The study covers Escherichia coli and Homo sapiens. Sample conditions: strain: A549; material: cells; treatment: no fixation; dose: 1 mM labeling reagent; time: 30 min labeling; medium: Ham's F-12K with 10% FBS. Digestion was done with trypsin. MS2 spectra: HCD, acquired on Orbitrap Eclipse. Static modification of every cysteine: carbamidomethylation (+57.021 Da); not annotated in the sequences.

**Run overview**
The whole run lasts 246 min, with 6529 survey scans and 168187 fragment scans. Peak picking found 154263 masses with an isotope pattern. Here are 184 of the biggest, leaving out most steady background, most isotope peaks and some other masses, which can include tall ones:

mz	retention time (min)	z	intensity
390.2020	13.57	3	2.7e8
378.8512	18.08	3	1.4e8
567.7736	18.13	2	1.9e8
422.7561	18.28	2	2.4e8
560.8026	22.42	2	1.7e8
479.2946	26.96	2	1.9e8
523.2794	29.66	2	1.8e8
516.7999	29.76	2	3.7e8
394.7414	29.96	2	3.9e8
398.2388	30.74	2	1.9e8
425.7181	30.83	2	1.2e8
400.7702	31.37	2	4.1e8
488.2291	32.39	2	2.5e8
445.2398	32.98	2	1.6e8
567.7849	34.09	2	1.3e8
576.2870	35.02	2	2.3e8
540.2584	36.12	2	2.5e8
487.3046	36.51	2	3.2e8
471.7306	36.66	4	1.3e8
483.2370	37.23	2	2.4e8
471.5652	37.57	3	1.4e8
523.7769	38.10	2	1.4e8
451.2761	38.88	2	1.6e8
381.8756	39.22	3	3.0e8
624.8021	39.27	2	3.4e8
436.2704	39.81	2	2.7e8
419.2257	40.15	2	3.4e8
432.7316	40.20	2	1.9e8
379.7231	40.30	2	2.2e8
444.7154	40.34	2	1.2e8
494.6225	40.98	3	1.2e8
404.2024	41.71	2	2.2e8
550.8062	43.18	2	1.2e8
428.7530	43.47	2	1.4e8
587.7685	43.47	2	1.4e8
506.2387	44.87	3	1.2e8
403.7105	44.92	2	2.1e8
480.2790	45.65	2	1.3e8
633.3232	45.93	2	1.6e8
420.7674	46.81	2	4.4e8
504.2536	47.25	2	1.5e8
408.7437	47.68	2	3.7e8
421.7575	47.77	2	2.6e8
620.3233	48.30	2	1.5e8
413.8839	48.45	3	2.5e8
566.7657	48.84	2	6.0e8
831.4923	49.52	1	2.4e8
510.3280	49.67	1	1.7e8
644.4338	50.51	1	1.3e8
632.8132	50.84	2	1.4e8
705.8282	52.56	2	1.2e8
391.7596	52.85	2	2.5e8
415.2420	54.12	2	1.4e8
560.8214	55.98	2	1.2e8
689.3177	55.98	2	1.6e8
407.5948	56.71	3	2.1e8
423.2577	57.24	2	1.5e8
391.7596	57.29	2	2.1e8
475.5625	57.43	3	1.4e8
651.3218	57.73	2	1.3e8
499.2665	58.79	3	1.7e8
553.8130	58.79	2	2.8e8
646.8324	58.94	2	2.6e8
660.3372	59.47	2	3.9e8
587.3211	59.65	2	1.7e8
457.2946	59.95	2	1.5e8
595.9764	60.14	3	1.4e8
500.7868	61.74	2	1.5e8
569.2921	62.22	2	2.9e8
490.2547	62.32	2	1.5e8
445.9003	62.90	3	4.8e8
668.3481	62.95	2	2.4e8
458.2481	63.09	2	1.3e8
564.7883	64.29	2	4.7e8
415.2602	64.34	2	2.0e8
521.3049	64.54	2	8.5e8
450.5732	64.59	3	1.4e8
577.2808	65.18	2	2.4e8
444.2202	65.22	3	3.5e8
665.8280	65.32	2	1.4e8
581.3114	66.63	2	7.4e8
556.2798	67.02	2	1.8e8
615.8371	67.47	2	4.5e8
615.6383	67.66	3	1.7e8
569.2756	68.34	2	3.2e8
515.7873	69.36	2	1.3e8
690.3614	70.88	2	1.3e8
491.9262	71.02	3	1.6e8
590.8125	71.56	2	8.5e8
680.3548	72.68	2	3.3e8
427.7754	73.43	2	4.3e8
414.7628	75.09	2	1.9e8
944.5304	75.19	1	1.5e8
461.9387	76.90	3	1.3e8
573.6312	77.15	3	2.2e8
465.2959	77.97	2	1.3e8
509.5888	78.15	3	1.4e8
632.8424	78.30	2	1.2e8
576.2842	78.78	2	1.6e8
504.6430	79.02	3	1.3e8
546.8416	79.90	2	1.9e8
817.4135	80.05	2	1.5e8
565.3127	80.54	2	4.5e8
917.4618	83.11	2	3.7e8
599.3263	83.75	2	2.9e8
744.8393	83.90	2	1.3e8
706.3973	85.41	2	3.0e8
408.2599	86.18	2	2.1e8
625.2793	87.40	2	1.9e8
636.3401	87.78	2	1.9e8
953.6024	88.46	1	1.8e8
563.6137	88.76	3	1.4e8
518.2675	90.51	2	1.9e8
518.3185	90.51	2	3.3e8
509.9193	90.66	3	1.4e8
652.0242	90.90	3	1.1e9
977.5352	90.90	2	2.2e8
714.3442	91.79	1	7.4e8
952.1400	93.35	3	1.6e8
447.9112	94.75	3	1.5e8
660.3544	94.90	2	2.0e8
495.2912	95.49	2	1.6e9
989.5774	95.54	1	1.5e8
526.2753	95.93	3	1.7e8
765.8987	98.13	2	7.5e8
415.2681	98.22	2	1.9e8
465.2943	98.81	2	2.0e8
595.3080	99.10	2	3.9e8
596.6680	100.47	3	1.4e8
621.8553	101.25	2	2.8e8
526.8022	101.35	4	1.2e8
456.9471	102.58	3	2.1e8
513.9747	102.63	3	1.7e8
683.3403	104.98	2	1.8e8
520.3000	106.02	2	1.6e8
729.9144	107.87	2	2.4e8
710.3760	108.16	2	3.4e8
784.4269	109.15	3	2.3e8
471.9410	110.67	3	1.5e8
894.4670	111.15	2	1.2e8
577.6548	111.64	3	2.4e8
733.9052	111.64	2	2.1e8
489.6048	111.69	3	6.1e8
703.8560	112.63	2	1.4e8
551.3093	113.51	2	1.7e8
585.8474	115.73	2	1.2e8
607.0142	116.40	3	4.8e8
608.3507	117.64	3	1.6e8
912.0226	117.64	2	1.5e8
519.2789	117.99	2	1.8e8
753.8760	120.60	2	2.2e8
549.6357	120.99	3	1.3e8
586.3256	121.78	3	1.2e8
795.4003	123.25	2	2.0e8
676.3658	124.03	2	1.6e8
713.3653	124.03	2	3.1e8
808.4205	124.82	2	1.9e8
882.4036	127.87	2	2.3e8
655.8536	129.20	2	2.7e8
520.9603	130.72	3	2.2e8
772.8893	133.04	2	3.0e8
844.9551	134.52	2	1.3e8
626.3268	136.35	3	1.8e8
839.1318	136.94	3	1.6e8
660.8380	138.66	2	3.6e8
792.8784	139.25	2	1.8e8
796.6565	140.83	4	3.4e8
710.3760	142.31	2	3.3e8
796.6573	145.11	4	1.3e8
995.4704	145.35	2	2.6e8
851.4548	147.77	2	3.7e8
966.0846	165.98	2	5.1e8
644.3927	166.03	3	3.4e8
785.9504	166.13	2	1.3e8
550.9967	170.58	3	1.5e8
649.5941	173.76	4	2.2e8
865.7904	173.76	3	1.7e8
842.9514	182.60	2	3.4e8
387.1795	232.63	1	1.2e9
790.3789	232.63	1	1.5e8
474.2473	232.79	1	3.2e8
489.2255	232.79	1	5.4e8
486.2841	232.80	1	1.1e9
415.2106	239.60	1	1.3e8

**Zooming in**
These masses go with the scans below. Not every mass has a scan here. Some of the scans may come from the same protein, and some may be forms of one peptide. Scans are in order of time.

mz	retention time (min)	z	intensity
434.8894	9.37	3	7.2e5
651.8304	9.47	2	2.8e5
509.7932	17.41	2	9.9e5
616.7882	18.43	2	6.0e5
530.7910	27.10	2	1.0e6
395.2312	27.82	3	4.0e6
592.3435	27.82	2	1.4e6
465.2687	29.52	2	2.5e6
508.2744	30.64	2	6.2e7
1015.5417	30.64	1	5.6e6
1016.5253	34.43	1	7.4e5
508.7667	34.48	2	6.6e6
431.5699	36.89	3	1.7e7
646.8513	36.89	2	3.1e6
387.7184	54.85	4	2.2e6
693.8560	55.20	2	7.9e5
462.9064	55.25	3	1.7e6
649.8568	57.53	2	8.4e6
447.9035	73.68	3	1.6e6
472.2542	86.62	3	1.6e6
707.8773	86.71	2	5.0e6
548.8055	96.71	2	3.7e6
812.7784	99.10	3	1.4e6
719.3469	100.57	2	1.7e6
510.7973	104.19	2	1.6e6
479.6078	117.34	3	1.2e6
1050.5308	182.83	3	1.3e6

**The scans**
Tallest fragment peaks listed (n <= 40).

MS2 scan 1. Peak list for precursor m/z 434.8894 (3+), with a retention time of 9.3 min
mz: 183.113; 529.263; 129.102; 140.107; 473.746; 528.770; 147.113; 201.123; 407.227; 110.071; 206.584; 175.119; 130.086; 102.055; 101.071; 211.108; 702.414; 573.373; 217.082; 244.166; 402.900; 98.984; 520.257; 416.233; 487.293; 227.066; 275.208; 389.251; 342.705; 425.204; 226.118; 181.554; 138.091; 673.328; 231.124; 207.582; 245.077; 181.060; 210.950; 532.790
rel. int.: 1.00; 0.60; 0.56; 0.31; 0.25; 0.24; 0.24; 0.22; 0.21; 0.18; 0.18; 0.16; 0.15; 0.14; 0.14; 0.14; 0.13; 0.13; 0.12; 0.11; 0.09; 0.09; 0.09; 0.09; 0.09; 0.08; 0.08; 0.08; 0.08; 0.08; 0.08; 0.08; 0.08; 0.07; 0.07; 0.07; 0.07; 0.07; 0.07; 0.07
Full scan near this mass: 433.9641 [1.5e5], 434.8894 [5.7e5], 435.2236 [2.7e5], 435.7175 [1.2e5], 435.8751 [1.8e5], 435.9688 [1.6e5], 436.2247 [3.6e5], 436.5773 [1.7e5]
Sequences that fit:
1. EVQDEEK[+56.0262]NKK	probable, 90%
Source protein: NAD(P)H dehydrogenase [quinone] 1 (NQO1, P15559)
Fragment assignments:
y1 147.113
y2 275.208
y3 389.251
y4 573.373
y5 702.414
y6^2 416.233
y7^2 473.746
y1-H2O 129.102
y1-NH3 130.086
y5-H2O^2 342.705
y6-H2O^2 407.227
y8-H2O^2 528.770
y8-NH3^2 529.263
b2-H2O 211.108
a1 102.055
a2 201.123
int. DE-CO 217.082
int. DE-H2O 227.066
int. DE 245.077
imm Q 101.071

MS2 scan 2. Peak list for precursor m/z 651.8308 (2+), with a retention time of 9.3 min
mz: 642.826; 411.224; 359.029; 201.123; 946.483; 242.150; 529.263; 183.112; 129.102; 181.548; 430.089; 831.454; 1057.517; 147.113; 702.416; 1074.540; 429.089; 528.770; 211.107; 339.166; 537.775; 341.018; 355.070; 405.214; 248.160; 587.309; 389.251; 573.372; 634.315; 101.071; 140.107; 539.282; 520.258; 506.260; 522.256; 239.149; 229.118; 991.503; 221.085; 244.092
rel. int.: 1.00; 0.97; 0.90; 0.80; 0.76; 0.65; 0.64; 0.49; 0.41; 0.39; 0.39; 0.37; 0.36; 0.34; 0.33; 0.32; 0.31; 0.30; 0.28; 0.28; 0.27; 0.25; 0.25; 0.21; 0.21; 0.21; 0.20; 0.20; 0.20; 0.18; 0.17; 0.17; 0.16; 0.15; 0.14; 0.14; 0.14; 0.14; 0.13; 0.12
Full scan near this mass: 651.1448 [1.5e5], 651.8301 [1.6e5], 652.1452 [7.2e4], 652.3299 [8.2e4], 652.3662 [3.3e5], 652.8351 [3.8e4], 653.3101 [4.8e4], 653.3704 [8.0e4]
The same neutral mass as scan 1, at another charge and at about the same time. The peaks in common include that scan's y1, y3, y4 and y5.
Sequences that fit:
1. EVQDEEK[+56.0262]NKK	probable, 85%
Source protein: NAD(P)H dehydrogenase [quinone] 1 (NQO1, P15559)
Fragment assignments:
y1 147.113
y3 389.251
y4 573.372
y5 702.416
y6 831.454
y7 946.483
y8 1074.540
y8^2 537.775
y9^2 587.309
b2 229.118
y1-H2O 129.102
y8-NH3 1057.517
y8-H2O^2 528.770
y8-NH3^2 529.263
b2-H2O 211.107
b3-H2O 339.166
a2 201.123
parent-H2O^2 642.826
int. QD 244.092
imm Q 101.071

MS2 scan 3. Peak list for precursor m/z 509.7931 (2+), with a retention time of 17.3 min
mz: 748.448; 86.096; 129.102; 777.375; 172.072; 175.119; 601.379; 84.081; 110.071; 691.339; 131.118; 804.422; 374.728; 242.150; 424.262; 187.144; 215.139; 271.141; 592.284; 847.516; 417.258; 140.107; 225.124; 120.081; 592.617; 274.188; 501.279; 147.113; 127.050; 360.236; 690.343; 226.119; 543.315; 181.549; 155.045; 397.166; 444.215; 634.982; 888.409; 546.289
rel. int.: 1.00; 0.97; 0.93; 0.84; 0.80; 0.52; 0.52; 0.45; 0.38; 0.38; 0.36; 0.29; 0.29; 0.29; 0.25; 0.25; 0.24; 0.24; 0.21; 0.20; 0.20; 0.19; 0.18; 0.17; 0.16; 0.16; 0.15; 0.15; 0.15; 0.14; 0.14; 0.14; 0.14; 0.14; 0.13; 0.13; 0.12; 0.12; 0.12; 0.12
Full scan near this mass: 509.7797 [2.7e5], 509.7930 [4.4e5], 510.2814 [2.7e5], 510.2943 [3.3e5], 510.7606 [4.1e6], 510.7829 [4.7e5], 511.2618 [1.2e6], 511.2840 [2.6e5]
Sequences that fit:
1. GNVFK[+56.0262]NKR	probable, 90%
Source protein: Large ribosomal subunit protein eL19 (RPL19, P84098)
Fragment assignments:
y1 175.119
y3 417.258
y4 601.379
y5 748.448
y5^2 374.728
y6 847.516
y6^2 424.262
b2 172.072
b3 271.141
b2-NH3 155.045
parent-NH3^2 501.279
imm K-NH3 84.081
imm F 120.081

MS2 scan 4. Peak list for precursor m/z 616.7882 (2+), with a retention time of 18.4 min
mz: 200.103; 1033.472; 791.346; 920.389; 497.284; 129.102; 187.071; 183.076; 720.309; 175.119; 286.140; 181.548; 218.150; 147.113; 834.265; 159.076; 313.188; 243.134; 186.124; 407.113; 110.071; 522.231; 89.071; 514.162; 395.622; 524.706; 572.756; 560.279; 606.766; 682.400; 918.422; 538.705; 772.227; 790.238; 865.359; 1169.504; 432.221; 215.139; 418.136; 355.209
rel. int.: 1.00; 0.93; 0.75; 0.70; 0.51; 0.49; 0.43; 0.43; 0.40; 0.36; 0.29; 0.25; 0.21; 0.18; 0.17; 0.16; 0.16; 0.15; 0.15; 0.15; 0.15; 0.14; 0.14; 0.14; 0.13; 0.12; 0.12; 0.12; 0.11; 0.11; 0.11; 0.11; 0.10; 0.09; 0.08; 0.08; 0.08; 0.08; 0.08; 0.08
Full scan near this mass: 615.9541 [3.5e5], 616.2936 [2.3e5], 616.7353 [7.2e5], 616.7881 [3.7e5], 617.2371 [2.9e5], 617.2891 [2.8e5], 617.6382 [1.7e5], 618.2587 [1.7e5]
Sequences that fit:
1. AQLEACQQER	confident, 99%
Source protein: 2'-5'-oligoadenylate synthase 3 (OAS3, Q9Y6K5)
Fragment assignments:
y1 175.119
y3 432.221
y4 560.279
y5 720.309
y6 791.346
y7 920.389
y8 1033.472
b2 200.103
b3 313.188
y9-NH3^2 572.756
b2-NH3 183.076
int. LE-CO 215.139
int. LE 243.134

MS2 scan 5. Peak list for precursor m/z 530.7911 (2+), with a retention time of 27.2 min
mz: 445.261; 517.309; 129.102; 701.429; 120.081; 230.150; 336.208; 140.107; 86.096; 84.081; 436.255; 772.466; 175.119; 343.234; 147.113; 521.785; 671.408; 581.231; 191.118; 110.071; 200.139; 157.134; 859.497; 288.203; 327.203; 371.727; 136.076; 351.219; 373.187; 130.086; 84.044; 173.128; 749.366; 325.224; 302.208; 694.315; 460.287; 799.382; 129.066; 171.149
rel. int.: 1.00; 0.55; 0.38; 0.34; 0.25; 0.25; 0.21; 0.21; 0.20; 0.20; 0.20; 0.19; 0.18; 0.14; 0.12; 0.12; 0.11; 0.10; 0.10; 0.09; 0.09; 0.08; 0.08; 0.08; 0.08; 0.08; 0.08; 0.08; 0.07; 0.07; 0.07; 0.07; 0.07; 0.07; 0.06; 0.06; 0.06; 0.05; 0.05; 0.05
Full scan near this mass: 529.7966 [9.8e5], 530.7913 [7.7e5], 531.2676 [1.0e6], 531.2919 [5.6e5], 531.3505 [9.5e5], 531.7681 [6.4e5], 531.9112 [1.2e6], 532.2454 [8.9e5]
Sequences that fit:
1. GGSSAK[+56.0262]GTALR	probable, 90%
Source protein: 2'-5'-oligoadenylate synthase 3 (OAS3, Q9Y6K5)
Fragment assignments:
y1 175.119
y2 288.203
y4 460.287
y5 517.309
y6 701.429
y6^2 351.219
y7 772.466
y8 859.497
parent-H2O^2 521.785
imm L/I 86.096

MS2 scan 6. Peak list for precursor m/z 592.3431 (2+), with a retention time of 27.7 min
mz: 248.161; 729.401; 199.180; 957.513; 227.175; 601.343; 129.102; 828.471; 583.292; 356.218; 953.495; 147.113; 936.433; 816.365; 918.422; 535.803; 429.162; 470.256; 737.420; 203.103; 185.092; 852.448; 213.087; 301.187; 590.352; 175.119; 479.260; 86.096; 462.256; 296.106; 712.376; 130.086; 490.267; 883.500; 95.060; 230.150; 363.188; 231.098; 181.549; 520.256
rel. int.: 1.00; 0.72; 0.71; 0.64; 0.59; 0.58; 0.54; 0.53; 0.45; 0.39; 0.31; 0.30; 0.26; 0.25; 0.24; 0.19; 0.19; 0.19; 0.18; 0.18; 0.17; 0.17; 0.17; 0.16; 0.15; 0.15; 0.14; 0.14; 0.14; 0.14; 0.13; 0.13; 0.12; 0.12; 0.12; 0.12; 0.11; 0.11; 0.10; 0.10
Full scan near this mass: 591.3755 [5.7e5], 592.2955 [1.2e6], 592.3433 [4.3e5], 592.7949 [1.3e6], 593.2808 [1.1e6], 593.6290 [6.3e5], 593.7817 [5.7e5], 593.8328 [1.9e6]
Sequences that fit:
1. LLEVQGSRPGK	confident, 99%
Source protein: Serine/threonine-protein phosphatase PP1-alpha catalytic subunit (PPP1CA, P62136)
Fragment assignments:
y1 147.113
y3 301.187
y6 601.343
y7 729.401
y8 828.471
y9 957.513
y9^2 479.260
y10^2 535.803
b2 227.175
b3 356.218
b8 883.500
y1-H2O 129.102
y1-NH3 130.086
y7-NH3 712.376
y9-H2O^2 470.256
a2 199.180
imm L/I 86.096
Likely also present: ETTDFKVDTK, 2+, precursor 592.29. Ions: b2 231.098, y2 248.161, y3 363.188, y4 462.256, y5 590.352, y6 737.420, y7 852.448, b8 936.433, y8 953.495

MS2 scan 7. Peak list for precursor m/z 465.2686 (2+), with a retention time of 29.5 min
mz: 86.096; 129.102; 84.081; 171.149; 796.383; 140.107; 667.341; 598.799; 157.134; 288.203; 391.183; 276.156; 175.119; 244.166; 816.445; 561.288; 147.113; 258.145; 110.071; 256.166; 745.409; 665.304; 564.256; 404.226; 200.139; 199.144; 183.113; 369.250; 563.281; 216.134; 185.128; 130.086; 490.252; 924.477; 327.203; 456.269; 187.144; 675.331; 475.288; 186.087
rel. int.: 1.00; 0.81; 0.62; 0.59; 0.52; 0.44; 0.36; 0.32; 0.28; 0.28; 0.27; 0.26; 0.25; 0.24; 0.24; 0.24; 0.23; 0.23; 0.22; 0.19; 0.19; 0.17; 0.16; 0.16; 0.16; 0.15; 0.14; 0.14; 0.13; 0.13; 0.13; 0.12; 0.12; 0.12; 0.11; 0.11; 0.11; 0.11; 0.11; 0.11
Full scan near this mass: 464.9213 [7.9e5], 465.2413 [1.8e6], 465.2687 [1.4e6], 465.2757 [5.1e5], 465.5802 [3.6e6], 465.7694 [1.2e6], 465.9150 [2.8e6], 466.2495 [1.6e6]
Sequences that fit: unassigned

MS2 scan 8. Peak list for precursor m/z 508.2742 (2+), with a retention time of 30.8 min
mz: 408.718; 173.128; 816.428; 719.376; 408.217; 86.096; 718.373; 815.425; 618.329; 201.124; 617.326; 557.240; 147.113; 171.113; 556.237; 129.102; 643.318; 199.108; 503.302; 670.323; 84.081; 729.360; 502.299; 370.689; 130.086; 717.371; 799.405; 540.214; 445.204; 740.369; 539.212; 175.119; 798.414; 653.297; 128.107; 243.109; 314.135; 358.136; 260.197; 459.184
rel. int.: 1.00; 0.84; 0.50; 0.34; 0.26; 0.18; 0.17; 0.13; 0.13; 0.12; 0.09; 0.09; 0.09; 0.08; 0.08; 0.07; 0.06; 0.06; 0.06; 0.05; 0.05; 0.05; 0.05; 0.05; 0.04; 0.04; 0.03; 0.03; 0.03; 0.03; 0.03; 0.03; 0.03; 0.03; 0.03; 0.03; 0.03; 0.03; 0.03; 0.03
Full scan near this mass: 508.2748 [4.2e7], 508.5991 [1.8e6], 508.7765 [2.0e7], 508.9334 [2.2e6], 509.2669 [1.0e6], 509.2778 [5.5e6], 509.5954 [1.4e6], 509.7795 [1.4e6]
Sequences that fit:
1. SIPTDNQIK	confident, 99%
Source protein: NAD(P)H dehydrogenase [quinone] 1 (NQO1, P15559)
Fragment assignments:
y1 147.113
y2 260.197
y4 502.299
y5 617.326
y6 718.373
y7 815.425
y7^2 408.217
b2 201.124
y1-H2O 129.102
y1-NH3 130.086
a2 173.128
int. PTD 314.135
int. DNQ 358.136
int. TDNQ 459.184
int. PTDNQ 556.237
imm K-NH3 84.081
imm L/I 86.096

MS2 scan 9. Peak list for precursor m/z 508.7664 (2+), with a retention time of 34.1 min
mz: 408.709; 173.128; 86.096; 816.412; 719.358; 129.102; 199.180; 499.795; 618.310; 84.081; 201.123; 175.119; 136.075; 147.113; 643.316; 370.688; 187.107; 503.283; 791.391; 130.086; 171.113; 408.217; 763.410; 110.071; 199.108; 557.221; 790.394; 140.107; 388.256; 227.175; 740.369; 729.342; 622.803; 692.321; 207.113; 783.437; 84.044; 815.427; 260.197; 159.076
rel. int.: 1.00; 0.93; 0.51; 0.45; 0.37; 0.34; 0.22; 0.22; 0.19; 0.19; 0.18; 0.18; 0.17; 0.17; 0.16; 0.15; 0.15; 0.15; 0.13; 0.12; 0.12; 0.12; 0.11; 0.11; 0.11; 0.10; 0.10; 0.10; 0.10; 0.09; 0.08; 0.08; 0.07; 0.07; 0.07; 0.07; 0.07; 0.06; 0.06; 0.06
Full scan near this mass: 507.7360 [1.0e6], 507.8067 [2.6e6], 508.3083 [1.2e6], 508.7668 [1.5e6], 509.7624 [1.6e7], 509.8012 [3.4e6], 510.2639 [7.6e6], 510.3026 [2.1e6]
Against scan 8, this peptide measures about 0.98 Da heavier. The peaks in common include scan 8's b2, y1 and y2. Moved by the same mass, divided by the ion's charge: that scan's y4 to 503.283, y5 to 618.310, y6 to 719.358, y7 to 816.412, y7^2 to 408.709.
Sequences that fit:
1. SIPTDN[+0.9840]QIK	confident, 98%
Source protein: NAD(P)H dehydrogenase [quinone] 1 (NQO1, P15559)
Fragment assignments:
y1 147.113
y2 260.197
y3 388.256
y4 503.283
y5 618.310
y6 719.358
y7 816.412
y7^2 408.709
b2 201.123
y1-H2O 129.102
y1-NH3 130.086
a2 173.128
int. PT-CO 171.113
int. PT 199.108
int. PTDN[+0.9840]Q 557.221
imm Q-NH3 84.044
imm K-NH3 84.081
imm L/I 86.096

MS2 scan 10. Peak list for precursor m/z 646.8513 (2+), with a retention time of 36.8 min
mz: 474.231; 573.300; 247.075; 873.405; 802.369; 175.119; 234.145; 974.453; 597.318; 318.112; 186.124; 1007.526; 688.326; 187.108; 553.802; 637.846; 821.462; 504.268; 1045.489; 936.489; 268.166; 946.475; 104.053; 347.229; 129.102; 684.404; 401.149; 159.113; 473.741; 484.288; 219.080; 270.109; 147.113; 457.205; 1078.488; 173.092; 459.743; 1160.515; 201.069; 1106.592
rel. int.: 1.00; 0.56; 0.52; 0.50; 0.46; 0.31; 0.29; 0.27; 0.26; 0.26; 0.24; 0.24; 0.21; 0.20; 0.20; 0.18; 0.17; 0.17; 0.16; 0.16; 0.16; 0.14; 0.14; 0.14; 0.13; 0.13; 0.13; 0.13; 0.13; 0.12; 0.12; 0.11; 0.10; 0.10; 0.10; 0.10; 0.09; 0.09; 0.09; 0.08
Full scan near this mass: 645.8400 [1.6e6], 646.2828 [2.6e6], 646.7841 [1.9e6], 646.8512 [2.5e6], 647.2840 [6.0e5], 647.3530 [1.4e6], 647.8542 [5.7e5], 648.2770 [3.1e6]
Sequences that fit:
1. VSVADHSLHLSK	confident, 99%
Source protein: Peroxiredoxin-4 (PRDX4, Q13162)
Fragment assignments:
y1 147.113
y2 234.145
y3 347.229
y4 484.288
y6 684.404
y7 821.462
y8 936.489
y9 1007.526
y9^2 504.268
y10 1106.592
y10^2 553.802
y11^2 597.318
b2 187.108
b9 946.475
b9^2 473.741
y1-H2O 129.102
y8-H2O^2 459.743
b3-H2O 268.166
a2 159.113
parent-H2O^2 637.846
Likely also present: MDATANDVPSDR, 2+, precursor 646.28. Ions: y1 175.119, b2 247.075, b3 318.112, y4 474.231, y5 573.300, y6 688.326, y7 802.369, y8 873.405, y9 974.453, y10 1045.489, y11 1160.515

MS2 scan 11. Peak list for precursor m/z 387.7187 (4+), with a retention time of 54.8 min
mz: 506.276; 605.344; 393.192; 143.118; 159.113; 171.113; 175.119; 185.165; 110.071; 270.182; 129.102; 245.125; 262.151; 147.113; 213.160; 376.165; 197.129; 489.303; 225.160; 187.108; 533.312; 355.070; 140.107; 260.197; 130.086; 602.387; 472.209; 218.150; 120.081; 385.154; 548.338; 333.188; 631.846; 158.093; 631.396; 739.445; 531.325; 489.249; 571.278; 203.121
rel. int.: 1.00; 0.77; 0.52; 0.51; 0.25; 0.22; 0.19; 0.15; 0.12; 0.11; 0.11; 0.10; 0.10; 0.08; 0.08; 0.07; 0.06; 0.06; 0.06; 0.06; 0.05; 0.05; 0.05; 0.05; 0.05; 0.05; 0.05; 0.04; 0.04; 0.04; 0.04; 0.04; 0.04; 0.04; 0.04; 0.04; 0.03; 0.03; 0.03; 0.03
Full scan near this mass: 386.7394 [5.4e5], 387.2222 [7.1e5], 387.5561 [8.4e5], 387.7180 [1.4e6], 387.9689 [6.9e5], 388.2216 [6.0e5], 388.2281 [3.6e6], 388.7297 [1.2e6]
Sequences that fit:
1. VSVADHSLHLSK[+56.0262]AK	possible, 40%
Source protein: Peroxiredoxin-4 (PRDX4, Q13162), if the peptide is right
Fragment assignments:
y1 147.113
y2 218.150
y4 489.303
y5 602.387
y6 739.445
y11^2 631.846
b2 187.108
y1-H2O 129.102
y1-NH3 130.086
a2 159.113
imm H 110.071

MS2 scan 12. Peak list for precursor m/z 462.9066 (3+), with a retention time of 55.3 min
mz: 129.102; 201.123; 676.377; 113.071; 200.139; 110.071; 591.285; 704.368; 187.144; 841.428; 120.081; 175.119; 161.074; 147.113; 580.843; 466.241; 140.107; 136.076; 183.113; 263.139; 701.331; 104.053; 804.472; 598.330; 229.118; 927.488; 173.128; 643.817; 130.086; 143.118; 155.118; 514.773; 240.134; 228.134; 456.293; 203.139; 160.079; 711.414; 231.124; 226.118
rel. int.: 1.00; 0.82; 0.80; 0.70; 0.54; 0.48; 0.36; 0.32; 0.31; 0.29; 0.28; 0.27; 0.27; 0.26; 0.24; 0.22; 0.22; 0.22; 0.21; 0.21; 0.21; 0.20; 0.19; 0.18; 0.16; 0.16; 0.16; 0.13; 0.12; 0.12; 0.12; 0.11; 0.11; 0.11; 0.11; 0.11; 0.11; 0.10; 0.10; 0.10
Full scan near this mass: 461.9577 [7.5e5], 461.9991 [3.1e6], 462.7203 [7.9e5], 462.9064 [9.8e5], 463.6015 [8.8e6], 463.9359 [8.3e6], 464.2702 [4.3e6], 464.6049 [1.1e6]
Sequences that fit:
1. NLMTSEIHNTVK	confident, 99%
Source protein: Centromere/kinetochore protein zw10 homolog (ZW10, O43264)
Fragment assignments:
y1 147.113
y5 598.330
y6 711.414
y8 927.488
y9^2 514.773
b2 228.134
y1-H2O 129.102
y1-NH3 130.086
a2 200.139
int. IHNT 466.241
imm M 104.053
imm H 110.071

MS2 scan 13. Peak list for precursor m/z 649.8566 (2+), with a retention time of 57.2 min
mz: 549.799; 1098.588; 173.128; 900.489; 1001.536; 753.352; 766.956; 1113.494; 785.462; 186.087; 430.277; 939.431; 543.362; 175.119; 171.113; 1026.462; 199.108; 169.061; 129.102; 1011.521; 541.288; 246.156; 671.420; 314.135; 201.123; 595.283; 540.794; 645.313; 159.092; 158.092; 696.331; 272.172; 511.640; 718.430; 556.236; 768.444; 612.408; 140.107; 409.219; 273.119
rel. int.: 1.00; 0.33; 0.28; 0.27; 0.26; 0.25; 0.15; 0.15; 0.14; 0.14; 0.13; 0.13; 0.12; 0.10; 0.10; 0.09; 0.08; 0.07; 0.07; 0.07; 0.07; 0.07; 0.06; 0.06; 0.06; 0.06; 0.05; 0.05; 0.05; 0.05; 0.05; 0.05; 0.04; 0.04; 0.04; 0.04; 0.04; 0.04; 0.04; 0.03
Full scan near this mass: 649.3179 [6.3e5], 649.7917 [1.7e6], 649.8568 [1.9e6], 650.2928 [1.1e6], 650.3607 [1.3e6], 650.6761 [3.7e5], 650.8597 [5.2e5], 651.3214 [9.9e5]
Against scan 8, this peptide measures about 283.16 Da heavier. Recurring here: that scan's b2. Moved by the same mass: scan 8's y1 to 430.277 (y3 here), y2 to 543.362 (y4 here), y4 to 785.462 (y6 here), y5 to 900.489 (y7 here), y6 to 1001.536 (y8 here).
Sequences that fit:
1. SIPTDNQIK[+56.0262]AR	probable, 90%
Source protein: NAD(P)H dehydrogenase [quinone] 1 (NQO1, P15559)
Fragment assignments:
y1 175.119
y2 246.156
y3 430.277
y4 543.362
y5 671.420
y6 785.462
y7 900.489
y8 1001.536
y9 1098.588
y9^2 549.799
b2 201.123
y1-NH3 158.092
y9-H2O^2 540.794
y9-NH3^2 541.288
a2 173.128
int. PT-CO 171.113
int. PT 199.108
int. PTD 314.135
int. PTDNQ 556.236

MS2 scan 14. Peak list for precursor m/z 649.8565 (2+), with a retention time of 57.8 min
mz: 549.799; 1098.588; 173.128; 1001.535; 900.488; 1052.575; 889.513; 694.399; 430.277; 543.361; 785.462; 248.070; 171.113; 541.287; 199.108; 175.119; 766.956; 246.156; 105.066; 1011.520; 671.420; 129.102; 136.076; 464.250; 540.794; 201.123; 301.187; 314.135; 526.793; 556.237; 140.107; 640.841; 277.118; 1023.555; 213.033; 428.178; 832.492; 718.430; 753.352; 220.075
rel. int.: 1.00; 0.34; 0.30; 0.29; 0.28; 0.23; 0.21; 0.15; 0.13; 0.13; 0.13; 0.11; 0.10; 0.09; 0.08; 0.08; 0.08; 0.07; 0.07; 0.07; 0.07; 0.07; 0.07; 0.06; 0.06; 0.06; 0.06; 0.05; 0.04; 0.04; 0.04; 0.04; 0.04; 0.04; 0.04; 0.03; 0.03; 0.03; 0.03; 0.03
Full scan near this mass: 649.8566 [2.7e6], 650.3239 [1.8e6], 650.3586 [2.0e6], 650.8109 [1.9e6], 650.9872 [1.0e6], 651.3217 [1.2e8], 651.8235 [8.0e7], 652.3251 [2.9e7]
Same precursor as scan 13. The peaks in common include scan 13's y3, y4, y5, y6, y7, y8, y9 and y9^2.
Sequences that fit:
1. SIPTDNQIK[+56.0262]AR	probable, 90%
Source protein: NAD(P)H dehydrogenase [quinone] 1 (NQO1, P15559)
Fragment assignments:
y1 175.119
y2 246.156
y3 430.277
y4 543.361
y5 671.420
y6 785.462
y7 900.488
y8 1001.535
y9 1098.588
y9^2 549.799
b2 201.123
y9-H2O^2 540.794
y9-NH3^2 541.287
a2 173.128
int. PT-CO 171.113
int. PT 199.108
int. PTD 314.135
int. PTDN 428.178
int. PTDNQ 556.237

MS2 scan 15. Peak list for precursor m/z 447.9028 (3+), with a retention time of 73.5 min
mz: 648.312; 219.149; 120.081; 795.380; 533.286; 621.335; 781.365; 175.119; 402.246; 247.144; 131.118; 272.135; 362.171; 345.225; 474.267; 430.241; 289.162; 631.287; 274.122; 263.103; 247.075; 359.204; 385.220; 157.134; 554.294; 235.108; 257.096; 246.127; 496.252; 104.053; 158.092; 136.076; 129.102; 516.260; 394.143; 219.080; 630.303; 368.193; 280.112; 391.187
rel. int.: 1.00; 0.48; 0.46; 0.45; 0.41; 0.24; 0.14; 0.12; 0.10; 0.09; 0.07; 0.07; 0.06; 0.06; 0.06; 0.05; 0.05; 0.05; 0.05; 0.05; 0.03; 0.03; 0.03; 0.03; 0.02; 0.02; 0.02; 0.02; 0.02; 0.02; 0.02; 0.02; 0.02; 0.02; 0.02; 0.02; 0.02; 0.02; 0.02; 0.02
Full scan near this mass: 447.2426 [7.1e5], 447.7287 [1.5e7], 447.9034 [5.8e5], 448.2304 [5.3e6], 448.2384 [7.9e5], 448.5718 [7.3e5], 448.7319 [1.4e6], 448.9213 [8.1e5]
Sequences that fit:
1. TPAAAAAMNLASPR	probable, 90%
Source protein: Serine/arginine repetitive matrix protein 2 (SRRM2, Q9UQ35)
Fragment assignments:
y1 175.119
y3 359.204
y4 430.241
b7 554.294
y1-NH3 158.092
b9-H2O 781.365
imm M 104.053

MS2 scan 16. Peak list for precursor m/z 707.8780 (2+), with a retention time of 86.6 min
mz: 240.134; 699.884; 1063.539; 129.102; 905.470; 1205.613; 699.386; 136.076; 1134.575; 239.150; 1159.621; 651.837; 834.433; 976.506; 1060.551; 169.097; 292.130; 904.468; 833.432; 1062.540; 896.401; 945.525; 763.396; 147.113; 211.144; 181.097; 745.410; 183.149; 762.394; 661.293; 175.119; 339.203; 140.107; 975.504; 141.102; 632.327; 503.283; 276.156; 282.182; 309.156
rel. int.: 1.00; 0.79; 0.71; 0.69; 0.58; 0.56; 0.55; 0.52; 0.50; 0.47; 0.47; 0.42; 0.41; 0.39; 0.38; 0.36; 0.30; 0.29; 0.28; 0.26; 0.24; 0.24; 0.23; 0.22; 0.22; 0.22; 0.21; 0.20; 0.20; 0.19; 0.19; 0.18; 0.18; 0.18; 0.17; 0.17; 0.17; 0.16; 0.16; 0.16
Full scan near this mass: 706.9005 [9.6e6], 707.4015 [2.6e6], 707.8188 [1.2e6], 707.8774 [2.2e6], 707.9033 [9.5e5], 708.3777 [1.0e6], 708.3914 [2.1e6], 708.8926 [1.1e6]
Sequences that fit:
1. IPAASAAAMNLASAR	probable, 90%
Source protein: Serine/arginine repetitive matrix protein 2 (SRRM2, Q9UQ35)
Fragment assignments:
y1 175.119
y7 762.394
y8 833.432
y9 904.468
y10 975.504
y11 1062.540
b2 211.144
b3 282.182
a2 183.149

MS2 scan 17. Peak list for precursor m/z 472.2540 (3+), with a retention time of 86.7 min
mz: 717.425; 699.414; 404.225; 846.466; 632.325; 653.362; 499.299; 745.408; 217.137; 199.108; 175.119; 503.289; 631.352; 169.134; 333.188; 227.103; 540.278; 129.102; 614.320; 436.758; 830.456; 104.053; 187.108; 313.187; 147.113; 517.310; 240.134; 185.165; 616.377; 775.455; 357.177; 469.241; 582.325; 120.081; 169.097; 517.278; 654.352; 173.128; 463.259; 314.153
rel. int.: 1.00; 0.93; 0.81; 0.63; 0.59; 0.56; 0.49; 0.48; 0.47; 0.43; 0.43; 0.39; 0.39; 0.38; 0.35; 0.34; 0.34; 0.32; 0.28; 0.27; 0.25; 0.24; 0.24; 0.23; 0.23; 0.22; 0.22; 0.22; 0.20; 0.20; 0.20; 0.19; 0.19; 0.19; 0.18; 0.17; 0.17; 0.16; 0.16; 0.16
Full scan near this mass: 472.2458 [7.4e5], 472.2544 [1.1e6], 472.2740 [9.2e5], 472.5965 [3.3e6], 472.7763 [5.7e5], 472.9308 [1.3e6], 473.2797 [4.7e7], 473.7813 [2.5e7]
Sequences that fit:
1. IPAASAAAMNLASAR	confident, 99%
Source protein: Serine/arginine repetitive matrix protein 2 (SRRM2, Q9UQ35)
Fragment assignments:
y1 175.119
y3 333.188
y4 404.225
y5 517.310
y6 631.352
b7 582.325
b8 653.362
y5-H2O 499.299
y6-NH3 614.320
int. PAA 240.134
int. PAASAA 469.241
imm M 104.053

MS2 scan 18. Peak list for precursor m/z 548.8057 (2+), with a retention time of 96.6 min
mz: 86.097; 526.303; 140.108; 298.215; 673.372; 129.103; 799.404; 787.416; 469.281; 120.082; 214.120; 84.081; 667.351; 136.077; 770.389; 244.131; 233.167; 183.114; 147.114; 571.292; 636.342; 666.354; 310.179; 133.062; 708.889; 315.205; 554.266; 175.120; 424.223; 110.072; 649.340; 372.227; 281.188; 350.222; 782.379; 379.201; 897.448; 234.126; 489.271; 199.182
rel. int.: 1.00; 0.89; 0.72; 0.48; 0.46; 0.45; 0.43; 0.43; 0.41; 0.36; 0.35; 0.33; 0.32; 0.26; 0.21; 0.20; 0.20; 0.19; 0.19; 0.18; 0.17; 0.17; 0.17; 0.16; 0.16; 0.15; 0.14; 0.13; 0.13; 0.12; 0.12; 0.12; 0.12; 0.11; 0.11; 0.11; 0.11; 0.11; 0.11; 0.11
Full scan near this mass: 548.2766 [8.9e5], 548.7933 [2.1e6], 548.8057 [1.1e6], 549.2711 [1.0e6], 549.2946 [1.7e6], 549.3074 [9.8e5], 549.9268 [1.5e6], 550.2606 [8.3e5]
Sequences that fit:
1. LK[+56.0262]YFDKLN	probable, 90%
Source protein: Peroxiredoxin-4 (PRDX4, Q13162)
Fragment assignments:
y1 133.062
y4 489.271
y5 636.342
y6 799.404
b2 298.215
y6-NH3 782.379
b2-NH3 281.188
int. YFDK 554.266
imm K-NH3 84.081
imm L/I 86.097
imm F 120.082
imm Y 136.077

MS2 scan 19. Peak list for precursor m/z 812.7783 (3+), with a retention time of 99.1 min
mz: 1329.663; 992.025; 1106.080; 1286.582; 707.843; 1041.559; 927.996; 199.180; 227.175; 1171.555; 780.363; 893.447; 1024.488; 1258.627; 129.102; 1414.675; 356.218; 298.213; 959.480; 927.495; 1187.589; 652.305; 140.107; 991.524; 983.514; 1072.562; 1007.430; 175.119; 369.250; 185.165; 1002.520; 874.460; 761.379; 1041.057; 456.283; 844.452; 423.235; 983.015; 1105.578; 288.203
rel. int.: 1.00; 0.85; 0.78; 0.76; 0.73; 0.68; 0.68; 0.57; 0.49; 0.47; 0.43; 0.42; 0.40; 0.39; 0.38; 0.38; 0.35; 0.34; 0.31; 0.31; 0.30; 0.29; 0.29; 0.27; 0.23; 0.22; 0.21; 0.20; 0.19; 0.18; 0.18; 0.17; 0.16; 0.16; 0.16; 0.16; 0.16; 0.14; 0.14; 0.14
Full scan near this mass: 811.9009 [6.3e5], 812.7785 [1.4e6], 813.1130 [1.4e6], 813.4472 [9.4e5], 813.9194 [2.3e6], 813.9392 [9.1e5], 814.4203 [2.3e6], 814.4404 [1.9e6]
Sequences that fit:
1. LLEVQGSRPGK[+56.0262]NVQLTENEIR	unlikely, 35%
Source protein: Serine/threonine-protein phosphatase PP1-alpha catalytic subunit (PPP1CA, P62136), if the peptide is right
Fragment assignments:
y1 175.119
y2 288.203
y6 761.379
y7 874.460
y8 1002.520
y16^2 927.495
y17^2 991.524
y18^2 1041.057
y19^2 1105.578
b2 227.175
b3 356.218
y17-NH3^2 983.015
a2 199.180
y17-NH3^2 isotope 983.514

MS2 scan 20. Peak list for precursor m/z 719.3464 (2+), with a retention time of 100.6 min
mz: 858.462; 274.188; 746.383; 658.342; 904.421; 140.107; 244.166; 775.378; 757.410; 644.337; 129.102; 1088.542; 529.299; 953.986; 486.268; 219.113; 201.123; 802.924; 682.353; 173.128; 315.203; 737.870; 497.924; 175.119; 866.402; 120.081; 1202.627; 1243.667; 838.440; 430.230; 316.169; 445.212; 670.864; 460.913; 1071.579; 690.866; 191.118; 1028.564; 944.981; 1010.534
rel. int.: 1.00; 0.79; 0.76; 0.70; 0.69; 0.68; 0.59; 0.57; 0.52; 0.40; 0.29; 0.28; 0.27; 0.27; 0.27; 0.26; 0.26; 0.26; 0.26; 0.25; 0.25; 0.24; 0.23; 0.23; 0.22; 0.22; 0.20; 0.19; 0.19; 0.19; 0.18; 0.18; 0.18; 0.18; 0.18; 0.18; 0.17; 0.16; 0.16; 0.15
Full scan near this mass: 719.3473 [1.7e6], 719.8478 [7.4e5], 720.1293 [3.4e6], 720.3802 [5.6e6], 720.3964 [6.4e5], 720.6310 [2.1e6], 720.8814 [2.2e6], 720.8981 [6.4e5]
Sequences that fit:
1. FAMK[+56.0262]EMGTPDVR	probable, 90%
Source protein: Large ribosomal subunit protein eL31 (RPL31, P62899)
Fragment assignments:
y1 175.119
y2 274.188
y4 486.268
y6 644.337
y7 775.378
y8 904.421
y9 1088.542
b2 219.113
a2 191.118
int. MK[+56.0262]E 445.212
imm F 120.081

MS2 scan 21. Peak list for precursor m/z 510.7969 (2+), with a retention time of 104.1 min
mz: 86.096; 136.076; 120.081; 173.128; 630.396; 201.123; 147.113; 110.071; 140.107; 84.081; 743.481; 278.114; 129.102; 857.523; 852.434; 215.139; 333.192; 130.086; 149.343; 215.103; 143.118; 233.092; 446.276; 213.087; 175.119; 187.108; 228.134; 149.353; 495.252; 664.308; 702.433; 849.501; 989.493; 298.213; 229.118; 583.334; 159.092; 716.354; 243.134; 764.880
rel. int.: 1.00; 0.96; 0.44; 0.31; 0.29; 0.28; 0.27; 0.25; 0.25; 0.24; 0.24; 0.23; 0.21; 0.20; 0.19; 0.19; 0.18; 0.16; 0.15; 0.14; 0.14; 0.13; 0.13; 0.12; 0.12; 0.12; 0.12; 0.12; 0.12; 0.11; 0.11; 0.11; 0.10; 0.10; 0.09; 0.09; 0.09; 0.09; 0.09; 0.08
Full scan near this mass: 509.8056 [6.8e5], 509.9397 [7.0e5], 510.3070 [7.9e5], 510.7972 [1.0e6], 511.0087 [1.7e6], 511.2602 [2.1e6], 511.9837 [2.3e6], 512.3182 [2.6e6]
Sequences that fit:
1. YNIK[+56.0262]LWK	probable, 90%
Source protein: Serine/threonine-protein phosphatase PP1-alpha catalytic subunit (PPP1CA, P62136) (or a close relative)
Fragment assignments:
y1 147.113
y2 333.192
y3 446.276
y4 630.396
y5 743.481
y6 857.523
b2 278.114
y1-H2O 129.102
y1-NH3 130.086
int. NI 228.134
int. IK[+56.0262] 298.213
imm K-NH3 84.081
imm L/I 86.096
imm Y 136.076
imm W 159.092

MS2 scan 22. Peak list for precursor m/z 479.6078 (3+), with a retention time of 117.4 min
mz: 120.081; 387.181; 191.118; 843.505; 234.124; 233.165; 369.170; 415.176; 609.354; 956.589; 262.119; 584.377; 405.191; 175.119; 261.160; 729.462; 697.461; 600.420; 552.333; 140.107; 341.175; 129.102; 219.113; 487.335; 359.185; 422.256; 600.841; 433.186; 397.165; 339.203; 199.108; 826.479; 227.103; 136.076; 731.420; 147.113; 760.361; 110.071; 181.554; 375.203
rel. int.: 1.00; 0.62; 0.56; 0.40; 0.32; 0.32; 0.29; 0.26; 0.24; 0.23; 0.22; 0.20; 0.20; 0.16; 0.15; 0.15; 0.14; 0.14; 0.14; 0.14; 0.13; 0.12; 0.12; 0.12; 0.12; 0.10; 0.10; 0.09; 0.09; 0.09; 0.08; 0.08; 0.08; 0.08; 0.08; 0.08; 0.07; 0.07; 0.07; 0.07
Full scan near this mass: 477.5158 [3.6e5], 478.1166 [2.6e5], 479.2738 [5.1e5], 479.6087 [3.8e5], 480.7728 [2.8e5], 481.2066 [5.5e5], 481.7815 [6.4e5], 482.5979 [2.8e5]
Sequences that fit:
1. AFNFLNEIK[+56.0262]KR as its M+1 isotope	possible, 40%
2. AFNFLNEIKK[+56.0262]R as its M+1 isotope	unlikely, 35%
Source protein: Vesicle-associated membrane protein 7 (VAMP7, P51809), if the peptide is right
Fragment assignments (top candidate):
y1 175.119
y3 487.335
y4 600.420
y5 729.462
y6 843.505
y6^2 422.256
y7 956.589
y8^2 552.333
y9^2 609.354
b2 219.113
y6-NH3 826.479
y9-NH3^2 600.841
a2 191.118
int. FL-CO 233.165
int. FN-CO 234.124
int. FL 261.160
int. FN 262.119
int. NFL 375.203
imm F 120.081

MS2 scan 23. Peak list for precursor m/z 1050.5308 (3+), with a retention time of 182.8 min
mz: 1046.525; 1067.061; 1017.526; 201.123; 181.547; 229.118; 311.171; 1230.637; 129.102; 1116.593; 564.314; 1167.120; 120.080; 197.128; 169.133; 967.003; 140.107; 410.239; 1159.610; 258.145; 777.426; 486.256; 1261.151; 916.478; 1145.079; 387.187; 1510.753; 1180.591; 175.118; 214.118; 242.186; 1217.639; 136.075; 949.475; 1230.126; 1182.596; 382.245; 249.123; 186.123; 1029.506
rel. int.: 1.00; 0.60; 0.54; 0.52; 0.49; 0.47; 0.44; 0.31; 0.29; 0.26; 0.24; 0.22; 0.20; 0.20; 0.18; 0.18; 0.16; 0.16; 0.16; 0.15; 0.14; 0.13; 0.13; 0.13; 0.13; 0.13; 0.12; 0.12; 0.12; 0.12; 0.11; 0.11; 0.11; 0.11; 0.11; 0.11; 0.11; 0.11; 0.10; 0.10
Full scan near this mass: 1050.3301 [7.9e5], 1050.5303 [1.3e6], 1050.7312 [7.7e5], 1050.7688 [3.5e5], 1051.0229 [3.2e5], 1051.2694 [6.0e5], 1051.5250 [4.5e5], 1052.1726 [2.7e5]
Sequences that fit:
1. LGLSDMNLYDHELVFGVSLK[+56.0262]NMNKAER	unlikely, 20%
2. YMNPAIVAPDAFDIIDLSAGGQLTTDQRR as its M+1 isotope	unlikely, 20%
3. LGLSDMNLYDHELVFGVSLKNMNK[+56.0262]AER	unlikely, 10%
Source protein: Bleomycin hydrolase (BLMH, Q13867), if the peptide is right
Fragment assignments (top candidate):
y1 175.118
y8 1046.525
y9 1159.610
b5 486.256
y8-NH3 1029.506
y19-NH3^2 1145.079
int. GLS 258.145
imm F 120.080
imm Y 136.075

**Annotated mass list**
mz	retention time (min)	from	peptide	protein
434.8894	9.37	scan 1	EVQDEEK[+56.0262]NKK	NQO1
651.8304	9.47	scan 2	EVQDEEK[+56.0262]NKK	NQO1
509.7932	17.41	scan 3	GNVFK[+56.0262]NKR	RPL19
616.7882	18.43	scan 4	AQLEACQQER	OAS3
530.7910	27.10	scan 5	GGSSAK[+56.0262]GTALR	OAS3
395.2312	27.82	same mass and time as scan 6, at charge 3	LLEVQGSRPGK	PPP1CA
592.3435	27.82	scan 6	LLEVQGSRPGK	PPP1CA
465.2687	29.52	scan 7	no label	-
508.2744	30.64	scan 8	SIPTDNQIK	NQO1
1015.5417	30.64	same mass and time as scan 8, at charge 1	SIPTDNQIK	NQO1
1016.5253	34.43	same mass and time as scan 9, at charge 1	SIPTDN[+0.9840]QIK	NQO1
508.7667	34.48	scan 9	SIPTDN[+0.9840]QIK	NQO1
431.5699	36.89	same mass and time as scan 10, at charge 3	VSVADHSLHLSK	PRDX4
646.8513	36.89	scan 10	VSVADHSLHLSK	PRDX4
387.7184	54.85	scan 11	VSVADHSLHLSK[+56.0262]AK (only a guess)	PRDX4, if the peptide is right
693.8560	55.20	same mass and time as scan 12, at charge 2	NLMTSEIHNTVK	ZW10
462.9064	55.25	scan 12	NLMTSEIHNTVK	ZW10
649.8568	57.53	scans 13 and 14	SIPTDNQIK[+56.0262]AR	NQO1
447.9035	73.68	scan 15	TPAAAAAMNLASPR	SRRM2
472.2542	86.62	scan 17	IPAASAAAMNLASAR	SRRM2
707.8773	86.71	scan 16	IPAASAAAMNLASAR	SRRM2
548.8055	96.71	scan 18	LK[+56.0262]YFDKLN	PRDX4
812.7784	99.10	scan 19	LLEVQGSRPGK[+56.0262]NVQLTENEIR (only a guess)	PPP1CA, if the peptide is right
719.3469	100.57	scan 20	FAMK[+56.0262]EMGTPDVR	RPL31
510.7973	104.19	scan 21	YNIK[+56.0262]LWK	PPP1CA (or a close relative)
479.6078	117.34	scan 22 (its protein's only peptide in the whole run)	AFNFLNEIK[+56.0262]KR as its M+1 isotope (only a guess)	VAMP7, if the peptide is right (rests on one peptide)
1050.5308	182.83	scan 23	LGLSDMNLYDHELVFGVSLK[+56.0262]NMNKAER (only a guess)	BLMH, if the peptide is right

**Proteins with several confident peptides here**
- Scans 1, 2, 8, 9, 13 and 14: 3 peptides of NAD(P)H dehydrogenase [quinone] 1 (NQO1, P15559). These scans cover residues 242-251 and 263-273 of its 274 residues.
- Scans 4 and 5: 2 peptides of 2'-5'-oligoadenylate synthase 3 (OAS3, Q9Y6K5). These scans cover residues 802-812 and 845-854 of its 1087 residues.
- Scans 6 and 21: 2 peptides of Serine/threonine-protein phosphatase PP1-alpha catalytic subunit (PPP1CA, P62136). These scans cover residues 16-26 and 144-150 of its 330 residues. 1 of the peptides could also come from a close relative. Scan 19 may belong here too.
- Scans 10 and 18: 2 peptides of Peroxiredoxin-4 (PRDX4, Q13162). These scans cover residues 67-78 and 264-271 of its 271 residues. Scan 11 may belong here too.
- Scans 15, 16 and 17: 2 peptides of Serine/arginine repetitive matrix protein 2 (SRRM2, Q9UQ35). These scans cover residues 2232-2246 and 2261-2274 of its 2752 residues.